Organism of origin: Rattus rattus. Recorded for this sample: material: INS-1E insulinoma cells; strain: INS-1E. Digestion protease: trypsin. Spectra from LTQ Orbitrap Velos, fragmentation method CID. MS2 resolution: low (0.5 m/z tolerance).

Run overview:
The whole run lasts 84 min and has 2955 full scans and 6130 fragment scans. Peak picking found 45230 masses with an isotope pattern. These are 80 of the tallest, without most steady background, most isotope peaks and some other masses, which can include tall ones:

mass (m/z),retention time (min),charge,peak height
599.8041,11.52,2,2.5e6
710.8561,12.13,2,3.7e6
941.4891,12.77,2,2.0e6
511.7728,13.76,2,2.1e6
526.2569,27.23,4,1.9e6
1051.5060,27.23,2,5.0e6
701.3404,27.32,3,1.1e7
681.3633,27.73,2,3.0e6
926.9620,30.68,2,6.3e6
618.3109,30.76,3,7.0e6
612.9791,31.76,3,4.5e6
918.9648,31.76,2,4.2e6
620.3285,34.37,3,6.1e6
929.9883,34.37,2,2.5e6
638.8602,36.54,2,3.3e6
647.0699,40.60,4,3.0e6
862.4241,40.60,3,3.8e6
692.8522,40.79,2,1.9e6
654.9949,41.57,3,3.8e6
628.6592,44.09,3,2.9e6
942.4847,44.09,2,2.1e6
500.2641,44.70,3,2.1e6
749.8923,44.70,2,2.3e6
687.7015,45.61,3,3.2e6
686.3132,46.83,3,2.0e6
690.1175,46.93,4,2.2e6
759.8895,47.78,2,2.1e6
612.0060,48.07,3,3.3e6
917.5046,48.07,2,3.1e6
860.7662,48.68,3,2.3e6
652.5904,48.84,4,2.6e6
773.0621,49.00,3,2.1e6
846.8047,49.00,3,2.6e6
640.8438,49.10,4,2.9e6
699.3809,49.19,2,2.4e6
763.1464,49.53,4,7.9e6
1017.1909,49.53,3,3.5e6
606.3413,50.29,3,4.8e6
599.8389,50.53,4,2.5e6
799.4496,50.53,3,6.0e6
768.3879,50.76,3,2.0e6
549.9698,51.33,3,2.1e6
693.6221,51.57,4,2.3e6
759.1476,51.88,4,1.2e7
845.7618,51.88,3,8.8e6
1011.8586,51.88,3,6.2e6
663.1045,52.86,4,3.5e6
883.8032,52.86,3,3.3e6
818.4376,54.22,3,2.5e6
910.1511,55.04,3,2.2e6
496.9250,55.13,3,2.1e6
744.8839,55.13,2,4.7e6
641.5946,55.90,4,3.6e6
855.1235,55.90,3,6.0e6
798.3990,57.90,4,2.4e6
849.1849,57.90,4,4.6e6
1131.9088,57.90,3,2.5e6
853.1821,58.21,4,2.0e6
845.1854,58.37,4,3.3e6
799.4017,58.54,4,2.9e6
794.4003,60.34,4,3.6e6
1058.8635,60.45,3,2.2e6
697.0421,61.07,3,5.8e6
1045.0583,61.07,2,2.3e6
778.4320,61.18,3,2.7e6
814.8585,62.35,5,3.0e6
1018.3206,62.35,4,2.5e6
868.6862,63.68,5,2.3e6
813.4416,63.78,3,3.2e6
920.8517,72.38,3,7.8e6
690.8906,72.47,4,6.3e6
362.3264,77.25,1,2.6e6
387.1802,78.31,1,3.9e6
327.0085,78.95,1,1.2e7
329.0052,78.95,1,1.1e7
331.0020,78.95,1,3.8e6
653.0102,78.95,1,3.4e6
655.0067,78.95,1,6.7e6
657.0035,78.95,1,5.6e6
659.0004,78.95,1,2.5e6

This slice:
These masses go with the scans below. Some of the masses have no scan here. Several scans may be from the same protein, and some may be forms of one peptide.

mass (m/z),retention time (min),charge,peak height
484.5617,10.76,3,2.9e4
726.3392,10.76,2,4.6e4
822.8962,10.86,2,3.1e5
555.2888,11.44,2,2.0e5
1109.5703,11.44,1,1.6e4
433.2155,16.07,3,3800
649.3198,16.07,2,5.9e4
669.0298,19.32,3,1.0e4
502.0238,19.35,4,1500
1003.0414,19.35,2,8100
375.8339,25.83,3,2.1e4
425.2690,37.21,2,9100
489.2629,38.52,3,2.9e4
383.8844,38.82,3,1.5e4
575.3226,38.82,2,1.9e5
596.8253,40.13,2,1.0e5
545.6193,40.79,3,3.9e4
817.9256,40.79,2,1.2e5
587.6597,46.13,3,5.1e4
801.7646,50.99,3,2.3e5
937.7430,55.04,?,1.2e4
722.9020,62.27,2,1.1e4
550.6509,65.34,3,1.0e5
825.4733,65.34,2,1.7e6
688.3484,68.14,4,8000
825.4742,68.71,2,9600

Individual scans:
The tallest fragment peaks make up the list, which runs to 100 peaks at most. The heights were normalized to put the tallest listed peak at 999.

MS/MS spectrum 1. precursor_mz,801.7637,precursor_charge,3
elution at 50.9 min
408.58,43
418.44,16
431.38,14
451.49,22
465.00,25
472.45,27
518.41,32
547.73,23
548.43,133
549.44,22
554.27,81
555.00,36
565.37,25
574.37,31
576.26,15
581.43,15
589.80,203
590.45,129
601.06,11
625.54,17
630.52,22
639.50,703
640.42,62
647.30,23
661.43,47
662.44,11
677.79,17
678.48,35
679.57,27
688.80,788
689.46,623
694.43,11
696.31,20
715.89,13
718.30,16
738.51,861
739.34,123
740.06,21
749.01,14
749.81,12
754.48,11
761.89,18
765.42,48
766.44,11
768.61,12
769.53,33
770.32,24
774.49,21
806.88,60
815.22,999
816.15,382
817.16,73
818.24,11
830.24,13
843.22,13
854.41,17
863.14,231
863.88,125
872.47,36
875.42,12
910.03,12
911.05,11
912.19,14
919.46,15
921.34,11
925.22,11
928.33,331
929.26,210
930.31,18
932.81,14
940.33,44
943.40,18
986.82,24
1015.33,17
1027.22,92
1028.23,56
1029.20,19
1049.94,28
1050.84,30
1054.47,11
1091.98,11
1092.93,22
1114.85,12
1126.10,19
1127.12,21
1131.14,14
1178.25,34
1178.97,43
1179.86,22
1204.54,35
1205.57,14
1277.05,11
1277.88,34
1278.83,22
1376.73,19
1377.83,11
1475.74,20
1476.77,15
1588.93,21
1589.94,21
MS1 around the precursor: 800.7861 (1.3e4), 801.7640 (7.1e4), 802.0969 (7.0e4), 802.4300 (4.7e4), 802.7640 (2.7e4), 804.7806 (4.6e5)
Best match: (itraq8)-IYDPQEGAVVVLPAESQQR - confident
Protein: Testis expressed gene 10 (Predicted) (Tex10, A6KJF4, Rattus norvegicus)
Assigned peaks:
y7: 815.22
b11^2+: 738.51
b10^2+: 688.80
b9^2+: 639.50
y7 isotope: 816.15
y8: 928.33
y8 isotope: 929.26
b8^2+: 589.80
y9: 1027.22
b7^2+: 554.27
y9 isotope: 1028.23
b17^2+: 1050.84
b16^2+: 986.82
y5: 647.30
b12 isotope: 1589.94
b12: 1588.93
b11: 1475.74
b3: 696.31
b11 isotope: 1476.77

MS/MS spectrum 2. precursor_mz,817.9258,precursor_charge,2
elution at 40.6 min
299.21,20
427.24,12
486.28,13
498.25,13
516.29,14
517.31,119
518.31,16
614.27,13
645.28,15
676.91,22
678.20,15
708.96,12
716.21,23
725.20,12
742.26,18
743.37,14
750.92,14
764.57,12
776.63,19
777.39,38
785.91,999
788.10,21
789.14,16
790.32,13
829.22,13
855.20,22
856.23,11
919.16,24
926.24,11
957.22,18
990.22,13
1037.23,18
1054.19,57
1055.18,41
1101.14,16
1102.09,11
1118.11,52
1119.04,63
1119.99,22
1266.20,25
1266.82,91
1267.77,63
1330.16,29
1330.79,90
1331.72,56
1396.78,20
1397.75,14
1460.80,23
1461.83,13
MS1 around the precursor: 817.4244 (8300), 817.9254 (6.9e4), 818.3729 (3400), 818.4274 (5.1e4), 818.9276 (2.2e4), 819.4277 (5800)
Best match: (itraq8)-PDQALQQM(ox)LDR - probable
Protein: E3 ubiquitin-protein ligase MARCHF5 (Marchf5, B0BNF6, Rattus norvegicus)
Assigned peaks:
b2: 517.31
y7: 919.16
b4: 716.21
b10: 1460.80
y6-H2O: 788.10
b2 isotope: 518.31
b10 isotope: 1461.83

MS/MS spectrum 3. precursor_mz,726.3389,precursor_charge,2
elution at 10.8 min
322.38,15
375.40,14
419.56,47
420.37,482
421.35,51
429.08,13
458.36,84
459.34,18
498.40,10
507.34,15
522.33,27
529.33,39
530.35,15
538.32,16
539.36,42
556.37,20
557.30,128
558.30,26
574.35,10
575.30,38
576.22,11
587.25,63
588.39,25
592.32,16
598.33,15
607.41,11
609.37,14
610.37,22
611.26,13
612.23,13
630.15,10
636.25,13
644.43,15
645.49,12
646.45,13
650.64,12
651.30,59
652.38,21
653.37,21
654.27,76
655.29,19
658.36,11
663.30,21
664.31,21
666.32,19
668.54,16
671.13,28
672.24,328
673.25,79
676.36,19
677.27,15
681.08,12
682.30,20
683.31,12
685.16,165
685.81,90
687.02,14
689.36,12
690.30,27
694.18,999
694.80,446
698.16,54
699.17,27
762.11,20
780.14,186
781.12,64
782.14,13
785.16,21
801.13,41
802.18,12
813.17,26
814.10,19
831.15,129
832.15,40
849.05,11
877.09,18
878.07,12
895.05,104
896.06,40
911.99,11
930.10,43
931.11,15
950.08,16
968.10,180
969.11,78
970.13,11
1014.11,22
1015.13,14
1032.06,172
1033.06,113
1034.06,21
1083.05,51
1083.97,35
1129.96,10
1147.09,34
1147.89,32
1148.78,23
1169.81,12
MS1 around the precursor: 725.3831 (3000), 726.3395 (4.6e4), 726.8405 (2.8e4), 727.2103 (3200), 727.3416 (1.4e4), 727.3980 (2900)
Best match: (itraq8)-DHN(deam)EEM(ox)VTR - confident
Protein: Secretogranin-1 (Chgb, O35314, Rattus norvegicus)
Assigned peaks:
b1: 420.37
b3: 672.24
y6: 780.14
y8: 1032.06
b2: 557.30
y8 isotope: 1033.06
y7: 895.05
b3 isotope: 673.25
b3-H2O: 654.27
y6 isotope: 781.12
y5: 651.30
b1 isotope: 421.35
b5: 930.10
b4: 801.13
y7 isotope: 896.06
y4: 522.33
b2 isotope: 558.30
y5 isotope: 652.38
b3-H2O isotope: 655.29
b5 isotope: 931.11
b4 isotope: 802.18

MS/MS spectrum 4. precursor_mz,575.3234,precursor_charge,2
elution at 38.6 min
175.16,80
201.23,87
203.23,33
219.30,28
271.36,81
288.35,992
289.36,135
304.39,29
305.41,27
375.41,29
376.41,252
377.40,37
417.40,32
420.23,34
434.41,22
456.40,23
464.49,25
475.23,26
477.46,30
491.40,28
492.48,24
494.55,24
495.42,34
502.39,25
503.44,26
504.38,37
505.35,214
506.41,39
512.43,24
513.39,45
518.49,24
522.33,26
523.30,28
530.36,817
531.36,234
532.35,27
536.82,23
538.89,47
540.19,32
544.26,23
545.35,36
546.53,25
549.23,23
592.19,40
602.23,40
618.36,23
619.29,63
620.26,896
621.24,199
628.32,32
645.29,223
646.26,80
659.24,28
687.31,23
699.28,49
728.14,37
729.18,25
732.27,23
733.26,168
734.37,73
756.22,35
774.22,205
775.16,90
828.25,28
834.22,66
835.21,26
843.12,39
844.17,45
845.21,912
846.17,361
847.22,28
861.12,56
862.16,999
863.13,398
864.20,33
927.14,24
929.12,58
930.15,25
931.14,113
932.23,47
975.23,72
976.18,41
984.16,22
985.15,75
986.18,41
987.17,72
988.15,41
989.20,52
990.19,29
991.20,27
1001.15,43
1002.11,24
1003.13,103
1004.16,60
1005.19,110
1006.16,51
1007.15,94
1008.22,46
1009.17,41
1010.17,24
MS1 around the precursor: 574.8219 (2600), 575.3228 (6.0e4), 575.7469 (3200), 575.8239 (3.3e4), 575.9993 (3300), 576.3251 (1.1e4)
Best match: (itraq8)-AEDLELR - confident
Protein: EH domain binding protein 1 (Ehbp1, F1LVX2, Rattus norvegicus)
Assigned peaks:
b5: 862.16
y2: 288.35
b3: 620.26
y4: 530.36
b5 isotope: 863.13
b1: 376.41
y4 isotope: 531.36
y5: 645.29
b2: 505.35
y6: 774.22
b3 isotope: 621.24
b4: 733.26
y6 isotope: 775.16
y1: 175.16
y5 isotope: 646.26
b4 isotope: 734.37
b3-H2O: 602.23
b2 isotope: 506.41
b1 isotope: 377.40

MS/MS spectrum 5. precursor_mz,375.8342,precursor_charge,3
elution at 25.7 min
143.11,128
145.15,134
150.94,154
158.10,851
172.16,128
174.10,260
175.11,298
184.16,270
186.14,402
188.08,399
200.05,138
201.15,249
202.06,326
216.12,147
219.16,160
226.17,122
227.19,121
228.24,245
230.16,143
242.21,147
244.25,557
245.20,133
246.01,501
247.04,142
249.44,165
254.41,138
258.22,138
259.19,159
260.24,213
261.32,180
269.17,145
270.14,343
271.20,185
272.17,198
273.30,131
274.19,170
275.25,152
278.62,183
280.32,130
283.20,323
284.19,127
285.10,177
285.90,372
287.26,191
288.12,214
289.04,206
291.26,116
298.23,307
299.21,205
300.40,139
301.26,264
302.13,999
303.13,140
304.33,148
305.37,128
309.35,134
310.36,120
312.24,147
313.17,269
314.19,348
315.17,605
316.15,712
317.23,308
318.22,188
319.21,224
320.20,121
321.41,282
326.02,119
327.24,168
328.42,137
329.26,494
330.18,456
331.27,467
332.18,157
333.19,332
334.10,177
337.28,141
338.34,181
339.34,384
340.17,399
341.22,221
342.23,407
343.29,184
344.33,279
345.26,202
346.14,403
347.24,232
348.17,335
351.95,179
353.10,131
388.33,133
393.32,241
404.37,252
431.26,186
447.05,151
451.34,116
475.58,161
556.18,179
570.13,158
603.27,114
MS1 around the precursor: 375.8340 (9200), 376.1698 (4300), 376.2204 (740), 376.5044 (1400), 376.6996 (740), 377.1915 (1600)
Best match: no reliable match

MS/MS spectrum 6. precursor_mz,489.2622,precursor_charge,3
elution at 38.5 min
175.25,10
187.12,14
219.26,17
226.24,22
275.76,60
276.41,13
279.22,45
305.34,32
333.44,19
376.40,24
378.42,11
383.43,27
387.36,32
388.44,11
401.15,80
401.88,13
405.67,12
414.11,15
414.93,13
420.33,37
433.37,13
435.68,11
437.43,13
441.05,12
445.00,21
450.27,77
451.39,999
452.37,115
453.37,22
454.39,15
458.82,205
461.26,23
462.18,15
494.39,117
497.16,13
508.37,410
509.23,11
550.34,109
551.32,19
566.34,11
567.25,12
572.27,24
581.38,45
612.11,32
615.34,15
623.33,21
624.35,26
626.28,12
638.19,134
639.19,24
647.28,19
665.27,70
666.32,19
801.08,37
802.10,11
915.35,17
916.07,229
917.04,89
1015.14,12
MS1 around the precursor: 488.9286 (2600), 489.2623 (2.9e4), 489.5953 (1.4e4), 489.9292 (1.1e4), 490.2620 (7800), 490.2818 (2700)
Best match: (itraq8)-MDDSYVK(itraq8) - probable
Protein: Fibromodulin (Fmod, A0ABK0LC61, Rattus norvegicus)
Assigned peaks:
y1: 451.39
b6^2+: 508.37
b5: 916.07
a3: 638.19
y1 isotope: 452.37
y2: 550.34
b5 isotope: 917.04
y2^2+: 275.76
y1^2+: 226.24

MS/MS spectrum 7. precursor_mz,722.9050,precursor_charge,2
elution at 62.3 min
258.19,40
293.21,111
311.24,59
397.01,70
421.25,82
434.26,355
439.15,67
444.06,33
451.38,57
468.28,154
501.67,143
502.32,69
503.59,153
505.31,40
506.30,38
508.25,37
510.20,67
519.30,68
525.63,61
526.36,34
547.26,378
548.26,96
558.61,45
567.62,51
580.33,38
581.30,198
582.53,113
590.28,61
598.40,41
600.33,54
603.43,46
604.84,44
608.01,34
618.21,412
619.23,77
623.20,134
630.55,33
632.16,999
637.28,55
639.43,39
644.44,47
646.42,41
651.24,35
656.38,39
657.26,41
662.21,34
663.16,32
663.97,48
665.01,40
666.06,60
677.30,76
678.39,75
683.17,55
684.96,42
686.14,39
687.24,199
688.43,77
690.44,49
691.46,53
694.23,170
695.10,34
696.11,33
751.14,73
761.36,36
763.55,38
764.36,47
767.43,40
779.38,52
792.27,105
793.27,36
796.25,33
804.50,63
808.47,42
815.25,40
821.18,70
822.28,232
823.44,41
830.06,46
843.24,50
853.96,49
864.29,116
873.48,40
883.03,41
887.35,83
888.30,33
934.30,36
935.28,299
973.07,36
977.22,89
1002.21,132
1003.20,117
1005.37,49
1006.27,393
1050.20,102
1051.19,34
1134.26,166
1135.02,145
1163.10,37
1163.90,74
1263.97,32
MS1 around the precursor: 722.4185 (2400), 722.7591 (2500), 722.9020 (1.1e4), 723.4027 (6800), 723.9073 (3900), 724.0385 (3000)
Best match: (itraq8)-YILQLAQEY - confident
Protein: E3 ubiquitin-protein ligase UBR4 (Ubr4, Q2TL32, Rattus norvegicus)
Assigned peaks:
b6: 1006.27
b5: 935.28
b4: 822.28
b2: 581.30
b3: 694.23
b7: 1134.26
b1: 468.28
y5: 623.20
y7: 864.29
y8: 977.22
y6: 751.14
y3: 439.15
b4 isotope: 823.44
b3 isotope: 695.10

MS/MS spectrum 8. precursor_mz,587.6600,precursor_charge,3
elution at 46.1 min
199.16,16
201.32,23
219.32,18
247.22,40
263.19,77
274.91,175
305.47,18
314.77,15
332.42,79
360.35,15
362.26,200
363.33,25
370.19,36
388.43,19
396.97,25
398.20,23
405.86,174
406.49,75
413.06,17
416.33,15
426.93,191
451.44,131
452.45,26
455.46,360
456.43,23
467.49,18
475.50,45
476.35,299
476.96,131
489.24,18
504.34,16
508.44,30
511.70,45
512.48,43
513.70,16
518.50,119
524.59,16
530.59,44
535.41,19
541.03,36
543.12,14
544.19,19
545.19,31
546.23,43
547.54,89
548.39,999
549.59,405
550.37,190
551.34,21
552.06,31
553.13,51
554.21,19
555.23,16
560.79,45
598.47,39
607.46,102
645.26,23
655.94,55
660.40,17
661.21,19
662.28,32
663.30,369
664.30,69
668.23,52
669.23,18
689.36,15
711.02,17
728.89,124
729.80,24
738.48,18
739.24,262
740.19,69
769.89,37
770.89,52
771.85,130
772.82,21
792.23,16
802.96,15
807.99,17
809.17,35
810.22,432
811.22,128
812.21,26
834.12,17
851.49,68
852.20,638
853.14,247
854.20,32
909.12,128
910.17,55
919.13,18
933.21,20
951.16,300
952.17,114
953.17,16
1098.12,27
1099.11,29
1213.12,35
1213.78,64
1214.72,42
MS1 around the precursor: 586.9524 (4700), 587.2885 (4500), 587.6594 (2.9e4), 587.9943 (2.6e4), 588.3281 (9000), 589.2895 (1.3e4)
Best match: (itraq8)-TFDAIVM(ox)DPK(itraq8) - confident
Protein: Protein disulfide-isomerase A4 (Pdia4, A6K0C9, Rattus norvegicus)
Assigned peaks:
y2: 548.39
b5: 852.20
y4: 810.22
y3: 663.30
y5^2+: 455.46
b6: 951.16
b6^2+: 476.35
b4: 739.24
b5 isotope: 853.14
b5^2+: 426.93
y2^2+: 274.91
y4^2+ or b1: 405.86
y5: 909.12
y4 isotope: 811.22
b6 isotope: 952.17
b8^2+: 607.46
y7^2+: 547.54
b4 isotope: 740.19
y3 isotope: 664.30
y5 isotope: 910.17
b3: 668.23
b2: 553.13
y6^2+: 511.70
y3-H2O: 645.26
b2 isotope: 554.21
b3 isotope: 669.23

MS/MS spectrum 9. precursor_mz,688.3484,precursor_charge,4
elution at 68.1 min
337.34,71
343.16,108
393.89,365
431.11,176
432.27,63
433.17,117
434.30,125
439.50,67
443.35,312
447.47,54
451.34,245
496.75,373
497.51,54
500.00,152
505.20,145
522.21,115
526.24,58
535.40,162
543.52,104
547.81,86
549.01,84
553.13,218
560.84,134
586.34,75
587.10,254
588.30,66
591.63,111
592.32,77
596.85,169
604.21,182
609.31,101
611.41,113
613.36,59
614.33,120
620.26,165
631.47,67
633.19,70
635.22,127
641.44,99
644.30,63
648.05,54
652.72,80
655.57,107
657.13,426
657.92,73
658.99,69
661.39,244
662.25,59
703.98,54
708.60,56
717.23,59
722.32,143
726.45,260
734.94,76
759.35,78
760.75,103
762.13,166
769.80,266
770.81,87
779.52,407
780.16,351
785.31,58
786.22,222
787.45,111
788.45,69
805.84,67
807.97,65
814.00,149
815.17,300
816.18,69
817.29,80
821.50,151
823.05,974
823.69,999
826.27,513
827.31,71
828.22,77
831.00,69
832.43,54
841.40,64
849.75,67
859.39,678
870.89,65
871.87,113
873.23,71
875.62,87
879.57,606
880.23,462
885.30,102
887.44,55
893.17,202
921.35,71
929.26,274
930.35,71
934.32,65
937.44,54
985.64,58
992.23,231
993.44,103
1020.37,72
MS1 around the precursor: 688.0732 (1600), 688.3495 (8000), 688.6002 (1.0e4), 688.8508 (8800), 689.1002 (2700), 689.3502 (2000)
Best match: none found

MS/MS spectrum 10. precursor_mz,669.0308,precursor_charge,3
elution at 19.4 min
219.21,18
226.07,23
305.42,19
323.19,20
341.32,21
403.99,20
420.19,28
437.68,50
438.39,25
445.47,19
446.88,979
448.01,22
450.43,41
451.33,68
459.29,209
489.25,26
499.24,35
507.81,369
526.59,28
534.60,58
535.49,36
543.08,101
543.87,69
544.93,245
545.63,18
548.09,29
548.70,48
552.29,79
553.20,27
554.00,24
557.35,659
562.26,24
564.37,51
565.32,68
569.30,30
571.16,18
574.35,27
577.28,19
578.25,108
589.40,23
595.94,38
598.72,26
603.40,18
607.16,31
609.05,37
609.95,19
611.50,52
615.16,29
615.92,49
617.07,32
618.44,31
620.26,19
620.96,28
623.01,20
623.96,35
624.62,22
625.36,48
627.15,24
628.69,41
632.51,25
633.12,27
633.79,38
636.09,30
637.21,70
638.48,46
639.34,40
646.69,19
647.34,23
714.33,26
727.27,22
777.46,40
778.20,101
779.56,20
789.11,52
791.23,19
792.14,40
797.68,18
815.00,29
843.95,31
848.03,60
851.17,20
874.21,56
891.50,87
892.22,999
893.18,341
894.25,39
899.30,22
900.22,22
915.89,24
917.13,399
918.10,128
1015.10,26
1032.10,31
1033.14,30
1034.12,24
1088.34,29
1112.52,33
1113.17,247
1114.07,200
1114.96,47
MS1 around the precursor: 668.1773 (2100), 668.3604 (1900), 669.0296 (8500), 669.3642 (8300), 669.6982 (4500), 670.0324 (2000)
Best match: (itraq8)-TGDPNQPVPQDTK(itraq8) - confident
Protein: Neuroligin-2 (Nlgn2, Q62888, Rattus norvegicus) (or a close relative)
Assigned peaks:
y5: 892.22
y5^2+: 446.88
b8^2+: 557.35
b6: 917.13
b7^2+: 507.81
y5 isotope: 893.18
b8: 1113.17
y7^2+: 544.93
b6^2+: 459.29
b8 isotope: 1114.07
b6 isotope: 918.10
b3: 578.25
y4-NH3 or b12^2+: 778.20
y2: 552.29
b5: 789.11
y2 isotope: 553.20

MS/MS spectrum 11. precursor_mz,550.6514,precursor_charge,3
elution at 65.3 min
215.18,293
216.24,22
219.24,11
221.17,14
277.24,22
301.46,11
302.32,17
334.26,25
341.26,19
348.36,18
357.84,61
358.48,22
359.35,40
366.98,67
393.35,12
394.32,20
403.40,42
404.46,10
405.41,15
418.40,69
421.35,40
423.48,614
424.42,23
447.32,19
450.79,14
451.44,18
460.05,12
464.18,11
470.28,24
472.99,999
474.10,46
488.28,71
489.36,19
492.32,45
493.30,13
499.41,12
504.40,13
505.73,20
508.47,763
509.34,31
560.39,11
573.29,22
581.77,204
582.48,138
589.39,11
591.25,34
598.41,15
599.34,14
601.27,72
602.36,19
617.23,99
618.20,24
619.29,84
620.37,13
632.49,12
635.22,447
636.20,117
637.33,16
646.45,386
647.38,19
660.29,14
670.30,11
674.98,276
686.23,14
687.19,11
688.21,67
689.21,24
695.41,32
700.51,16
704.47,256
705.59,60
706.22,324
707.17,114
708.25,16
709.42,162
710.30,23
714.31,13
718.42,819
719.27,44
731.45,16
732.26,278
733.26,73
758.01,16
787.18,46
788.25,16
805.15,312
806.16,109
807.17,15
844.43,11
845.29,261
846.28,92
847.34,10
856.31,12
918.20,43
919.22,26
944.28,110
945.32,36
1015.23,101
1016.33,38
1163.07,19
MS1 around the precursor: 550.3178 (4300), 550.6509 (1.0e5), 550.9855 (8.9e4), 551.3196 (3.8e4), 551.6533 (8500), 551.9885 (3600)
Best match: (itraq8)-LGGSLIVAFEGSPV - confident
Protein: Destrin (Dstn, Q7M0E3, Rattus norvegicus)
Assigned peaks:
b7^2+: 472.99
b12^2+: 718.42
b8^2+: 508.47
y6: 635.22
b10^2+: 646.45
y7: 706.22
y8: 805.15
y2: 215.18
b5: 732.26
b11^2+: 674.98
b6: 845.29
b9^2+: 581.77
b12-H2O^2+: 709.42
y6 isotope: 636.20
y7 isotope: 707.17
b7: 944.28
y8 isotope: 806.16
b8: 1015.23
y6-H2O: 617.23
b6 isotope: 846.28
b4: 619.29
b5 isotope: 733.26
b4-H2O: 601.27
y8-H2O: 787.18
y9: 918.20
b8 isotope: 1016.33
b7 isotope: 945.32
a4: 591.25
y9 isotope: 919.22
y6-H2O isotope: 618.20
b4-H2O isotope: 602.36
y8-H2O isotope: 788.25
b4 isotope: 620.37

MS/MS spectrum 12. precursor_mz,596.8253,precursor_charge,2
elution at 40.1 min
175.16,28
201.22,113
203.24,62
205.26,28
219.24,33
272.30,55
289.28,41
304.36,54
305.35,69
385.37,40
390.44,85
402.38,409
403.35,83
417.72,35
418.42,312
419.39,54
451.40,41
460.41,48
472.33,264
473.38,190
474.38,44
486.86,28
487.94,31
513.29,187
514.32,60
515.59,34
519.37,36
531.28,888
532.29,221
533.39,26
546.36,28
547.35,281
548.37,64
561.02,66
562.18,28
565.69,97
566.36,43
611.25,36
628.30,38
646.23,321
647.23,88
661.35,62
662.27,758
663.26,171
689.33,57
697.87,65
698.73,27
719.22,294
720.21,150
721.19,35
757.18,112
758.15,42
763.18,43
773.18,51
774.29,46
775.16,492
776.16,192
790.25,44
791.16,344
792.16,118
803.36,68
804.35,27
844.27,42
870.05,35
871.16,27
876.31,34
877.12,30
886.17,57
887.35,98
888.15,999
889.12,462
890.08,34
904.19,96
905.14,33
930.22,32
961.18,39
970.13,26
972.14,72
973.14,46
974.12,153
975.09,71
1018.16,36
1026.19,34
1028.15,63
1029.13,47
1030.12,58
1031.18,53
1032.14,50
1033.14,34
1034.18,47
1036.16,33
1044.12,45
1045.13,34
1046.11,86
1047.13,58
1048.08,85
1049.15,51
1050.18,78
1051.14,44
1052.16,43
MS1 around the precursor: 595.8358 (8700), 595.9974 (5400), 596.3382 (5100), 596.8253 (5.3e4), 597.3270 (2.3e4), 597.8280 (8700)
Best match: (itraq8)-LEDELGGR - possible; or (itraq8)-LEDELNR - possible
More than one peptide fits the precursor and some of the fragments.
Protein: Vacuolar protein sorting-associated protein 16 homolog (Vps16, A6HQ90, Rattus norvegicus), if the peptide is right
Assigned peaks (top candidate):
y5: 531.28
b3: 662.27
y7: 775.16
y4: 402.38
b4: 791.16
y6: 646.23
b1: 418.42
b2: 547.35
y5 isotope: 532.29
y7 isotope: 776.16
y5-H2O: 513.29
b3 isotope: 663.26
b4 isotope: 792.16
y7-H2O: 757.18
b5: 904.19
y6 isotope: 647.23
a1: 390.44
y4 isotope: 403.35
b2 isotope: 548.37
b1 isotope: 419.39
y7-H2O isotope: 758.15
y6-H2O: 628.30
b5 isotope: 905.14
y1: 175.16

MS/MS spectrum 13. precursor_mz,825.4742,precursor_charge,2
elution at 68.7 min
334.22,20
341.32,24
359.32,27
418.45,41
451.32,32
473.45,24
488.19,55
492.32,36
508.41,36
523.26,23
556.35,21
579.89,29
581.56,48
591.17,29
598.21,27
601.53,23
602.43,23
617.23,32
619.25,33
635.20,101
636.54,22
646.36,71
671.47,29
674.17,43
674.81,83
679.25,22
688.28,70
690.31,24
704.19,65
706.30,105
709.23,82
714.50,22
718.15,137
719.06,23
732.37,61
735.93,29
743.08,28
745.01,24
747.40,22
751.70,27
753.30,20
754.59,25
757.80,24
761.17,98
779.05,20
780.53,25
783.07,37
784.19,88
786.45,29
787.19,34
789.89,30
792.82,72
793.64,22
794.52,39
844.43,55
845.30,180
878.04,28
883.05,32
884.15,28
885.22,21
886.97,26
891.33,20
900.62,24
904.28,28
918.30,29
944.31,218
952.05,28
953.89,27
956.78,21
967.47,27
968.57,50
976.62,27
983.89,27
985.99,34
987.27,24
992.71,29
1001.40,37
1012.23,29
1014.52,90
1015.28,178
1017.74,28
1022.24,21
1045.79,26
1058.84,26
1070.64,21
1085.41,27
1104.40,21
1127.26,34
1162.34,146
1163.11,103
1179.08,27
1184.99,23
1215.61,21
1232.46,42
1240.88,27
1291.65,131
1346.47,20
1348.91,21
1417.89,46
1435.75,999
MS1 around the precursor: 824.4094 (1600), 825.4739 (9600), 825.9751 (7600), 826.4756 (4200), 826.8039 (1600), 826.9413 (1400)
Same neutral mass as scan 11, at another charge, but 3 min later. Recurring here: that scan's b4, b5, b6, b7, b8, y6, y7 and y9.
Best match: (itraq8)-LGGSLIVAFEGSPV - confident
Protein: Destrin (Dstn, Q7M0E3, Rattus norvegicus)
Assigned peaks:
b12: 1435.75
b7: 944.31
b6: 845.30
b8: 1015.28
b9: 1162.34
b10: 1291.65
y7: 706.30
y6: 635.20
y7-H2O: 688.28
b5: 732.37
y5: 488.19
y13: 1232.46
b4: 619.25
y6-H2O: 617.23
y9: 918.30

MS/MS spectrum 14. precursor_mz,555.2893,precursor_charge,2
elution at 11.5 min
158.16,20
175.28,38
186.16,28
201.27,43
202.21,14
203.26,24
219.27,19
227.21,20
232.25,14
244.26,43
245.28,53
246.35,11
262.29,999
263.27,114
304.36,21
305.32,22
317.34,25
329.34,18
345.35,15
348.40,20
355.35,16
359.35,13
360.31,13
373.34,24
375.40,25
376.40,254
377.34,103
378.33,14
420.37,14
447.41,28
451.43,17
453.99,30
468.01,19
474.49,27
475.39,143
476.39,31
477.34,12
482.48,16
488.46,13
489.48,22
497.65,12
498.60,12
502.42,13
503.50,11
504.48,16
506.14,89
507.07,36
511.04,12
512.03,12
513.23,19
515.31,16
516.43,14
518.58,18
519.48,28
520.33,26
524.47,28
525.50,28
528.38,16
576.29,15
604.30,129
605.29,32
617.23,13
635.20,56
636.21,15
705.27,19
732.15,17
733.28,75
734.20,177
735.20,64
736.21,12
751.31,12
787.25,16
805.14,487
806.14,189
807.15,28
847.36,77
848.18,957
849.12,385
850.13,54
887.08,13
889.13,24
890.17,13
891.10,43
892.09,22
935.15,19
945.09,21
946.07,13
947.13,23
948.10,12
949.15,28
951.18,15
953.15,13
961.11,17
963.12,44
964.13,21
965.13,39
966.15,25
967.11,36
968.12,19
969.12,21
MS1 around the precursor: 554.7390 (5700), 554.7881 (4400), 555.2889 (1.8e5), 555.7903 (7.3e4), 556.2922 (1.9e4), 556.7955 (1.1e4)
Best match: (itraq8)-AVEEDSR - confident
Protein: Dual E2 ubiquitin-conjugating enzyme/E3 ubiquitin-protein ligase BIRC6 (Birc6, A0A0G2JZ53, Rattus norvegicus)
Assigned peaks:
y2: 262.29
b5: 848.18
b5 isotope: 849.12
b1: 376.40
y6: 734.20
b2: 475.39
b3: 604.30
y4: 506.14
b4: 733.28
y6 isotope: 735.20
y5: 635.20
y4 isotope: 507.07
b3 isotope: 605.29
b2 isotope: 476.39
a2: 447.41
y5 isotope: 636.21

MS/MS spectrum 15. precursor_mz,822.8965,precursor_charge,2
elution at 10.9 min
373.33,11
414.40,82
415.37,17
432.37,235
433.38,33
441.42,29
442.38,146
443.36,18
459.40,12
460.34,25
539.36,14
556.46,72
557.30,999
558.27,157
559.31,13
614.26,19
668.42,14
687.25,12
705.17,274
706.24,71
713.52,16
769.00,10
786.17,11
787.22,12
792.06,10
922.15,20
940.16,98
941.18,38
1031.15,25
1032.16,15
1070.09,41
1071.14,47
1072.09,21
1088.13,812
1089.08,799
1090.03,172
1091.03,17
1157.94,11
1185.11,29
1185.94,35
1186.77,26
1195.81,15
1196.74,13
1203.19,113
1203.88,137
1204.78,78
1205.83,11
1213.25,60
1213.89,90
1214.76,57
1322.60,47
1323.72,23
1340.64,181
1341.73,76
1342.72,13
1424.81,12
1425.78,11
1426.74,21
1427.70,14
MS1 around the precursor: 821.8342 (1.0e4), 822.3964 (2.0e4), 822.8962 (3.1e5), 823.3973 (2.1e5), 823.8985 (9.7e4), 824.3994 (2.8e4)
Best match: (itraq8)-HN(deam)GPNDASDGTVR - likely
Protein: Heterogeneous nuclear ribonucleoprotein H3 (Hnrnph3, D4ABK7, Rattus norvegicus), if the peptide is right
Assigned peaks:
b2: 557.30
y11: 1088.13
y7: 705.17
y4: 432.37
b2 isotope: 558.27
b1: 442.38
y12: 1203.19
b6: 940.16
a1 or y4-H2O: 414.40
y7 isotope: 706.24
b9: 1213.25
b6 isotope: 941.18
y4 isotope: 433.38
b1 isotope: 443.36

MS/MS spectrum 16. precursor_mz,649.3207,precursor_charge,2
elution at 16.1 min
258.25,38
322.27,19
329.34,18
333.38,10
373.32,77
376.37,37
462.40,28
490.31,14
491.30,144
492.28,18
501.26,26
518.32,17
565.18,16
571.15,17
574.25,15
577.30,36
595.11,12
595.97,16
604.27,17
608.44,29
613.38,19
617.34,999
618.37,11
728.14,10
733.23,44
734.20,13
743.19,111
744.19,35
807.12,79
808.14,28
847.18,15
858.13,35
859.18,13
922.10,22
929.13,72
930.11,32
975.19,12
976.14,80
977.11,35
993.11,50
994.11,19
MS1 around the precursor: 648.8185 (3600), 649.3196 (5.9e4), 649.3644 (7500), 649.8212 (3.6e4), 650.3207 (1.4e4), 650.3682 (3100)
Best match: (itraq8)-ADLENEM(ox)R - confident
Protein: GTP-binding protein 4 (Gtpbp4, Q99P77, Rattus norvegicus)
Assigned peaks:
b2: 491.30
b6: 976.14
y6: 807.12
b4: 733.23
b6 isotope: 977.11
y6 isotope: 808.14
y7: 922.10
b2 isotope: 492.28
b4 isotope: 734.20

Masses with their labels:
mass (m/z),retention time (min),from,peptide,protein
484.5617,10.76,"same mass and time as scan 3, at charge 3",(itraq8)-DHN(deam)EEM(ox)VTR,Chgb
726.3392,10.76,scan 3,(itraq8)-DHN(deam)EEM(ox)VTR,Chgb
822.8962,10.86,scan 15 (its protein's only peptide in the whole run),(itraq8)-HN(deam)GPNDASDGTVR (uncertain),"Hnrnph3, if the peptide is right (rests on one peptide)"
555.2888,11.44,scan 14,(itraq8)-AVEEDSR,Birc6
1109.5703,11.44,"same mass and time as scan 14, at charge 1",(itraq8)-AVEEDSR,Birc6
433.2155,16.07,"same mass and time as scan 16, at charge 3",(itraq8)-ADLENEM(ox)R,Gtpbp4
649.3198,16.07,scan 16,(itraq8)-ADLENEM(ox)R,Gtpbp4
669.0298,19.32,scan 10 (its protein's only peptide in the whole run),(itraq8)-TGDPNQPVPQDTK(itraq8),Nlgn2 (or a close relative) (rests on one peptide)
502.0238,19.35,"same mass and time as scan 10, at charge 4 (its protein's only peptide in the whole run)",(itraq8)-TGDPNQPVPQDTK(itraq8),Nlgn2 (or a close relative) (rests on one peptide)
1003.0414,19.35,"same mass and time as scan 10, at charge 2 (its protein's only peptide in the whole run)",(itraq8)-TGDPNQPVPQDTK(itraq8),Nlgn2 (or a close relative) (rests on one peptide)
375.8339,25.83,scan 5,unknown,-
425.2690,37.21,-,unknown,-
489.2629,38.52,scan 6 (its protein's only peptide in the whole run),(itraq8)-MDDSYVK(itraq8),Fmod (rests on one peptide)
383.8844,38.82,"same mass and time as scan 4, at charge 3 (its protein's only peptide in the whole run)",(itraq8)-AEDLELR,Ehbp1 (rests on one peptide)
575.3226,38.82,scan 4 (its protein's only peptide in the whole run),(itraq8)-AEDLELR,Ehbp1 (rests on one peptide)
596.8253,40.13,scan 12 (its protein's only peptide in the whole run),(itraq8)-LEDELGGR (uncertain),"Vps16, if the peptide is right (rests on one peptide)"
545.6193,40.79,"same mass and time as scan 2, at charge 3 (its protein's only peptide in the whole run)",(itraq8)-PDQALQQM(ox)LDR,Marchf5 (rests on one peptide)
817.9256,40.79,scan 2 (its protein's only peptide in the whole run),(itraq8)-PDQALQQM(ox)LDR,Marchf5 (rests on one peptide)
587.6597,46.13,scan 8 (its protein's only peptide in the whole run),(itraq8)-TFDAIVM(ox)DPK(itraq8),Pdia4 (rests on one peptide)
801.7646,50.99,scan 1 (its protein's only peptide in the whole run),(itraq8)-IYDPQEGAVVVLPAESQQR,Tex10 (rests on one peptide)
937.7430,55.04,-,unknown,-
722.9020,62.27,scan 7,(itraq8)-YILQLAQEY,Ubr4
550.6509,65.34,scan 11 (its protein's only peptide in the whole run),(itraq8)-LGGSLIVAFEGSPV,Dstn (rests on one peptide)
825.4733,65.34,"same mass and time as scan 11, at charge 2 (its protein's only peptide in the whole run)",(itraq8)-LGGSLIVAFEGSPV,Dstn (rests on one peptide)
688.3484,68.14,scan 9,unknown,-
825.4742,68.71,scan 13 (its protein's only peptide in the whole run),(itraq8)-LGGSLIVAFEGSPV,Dstn (rests on one peptide)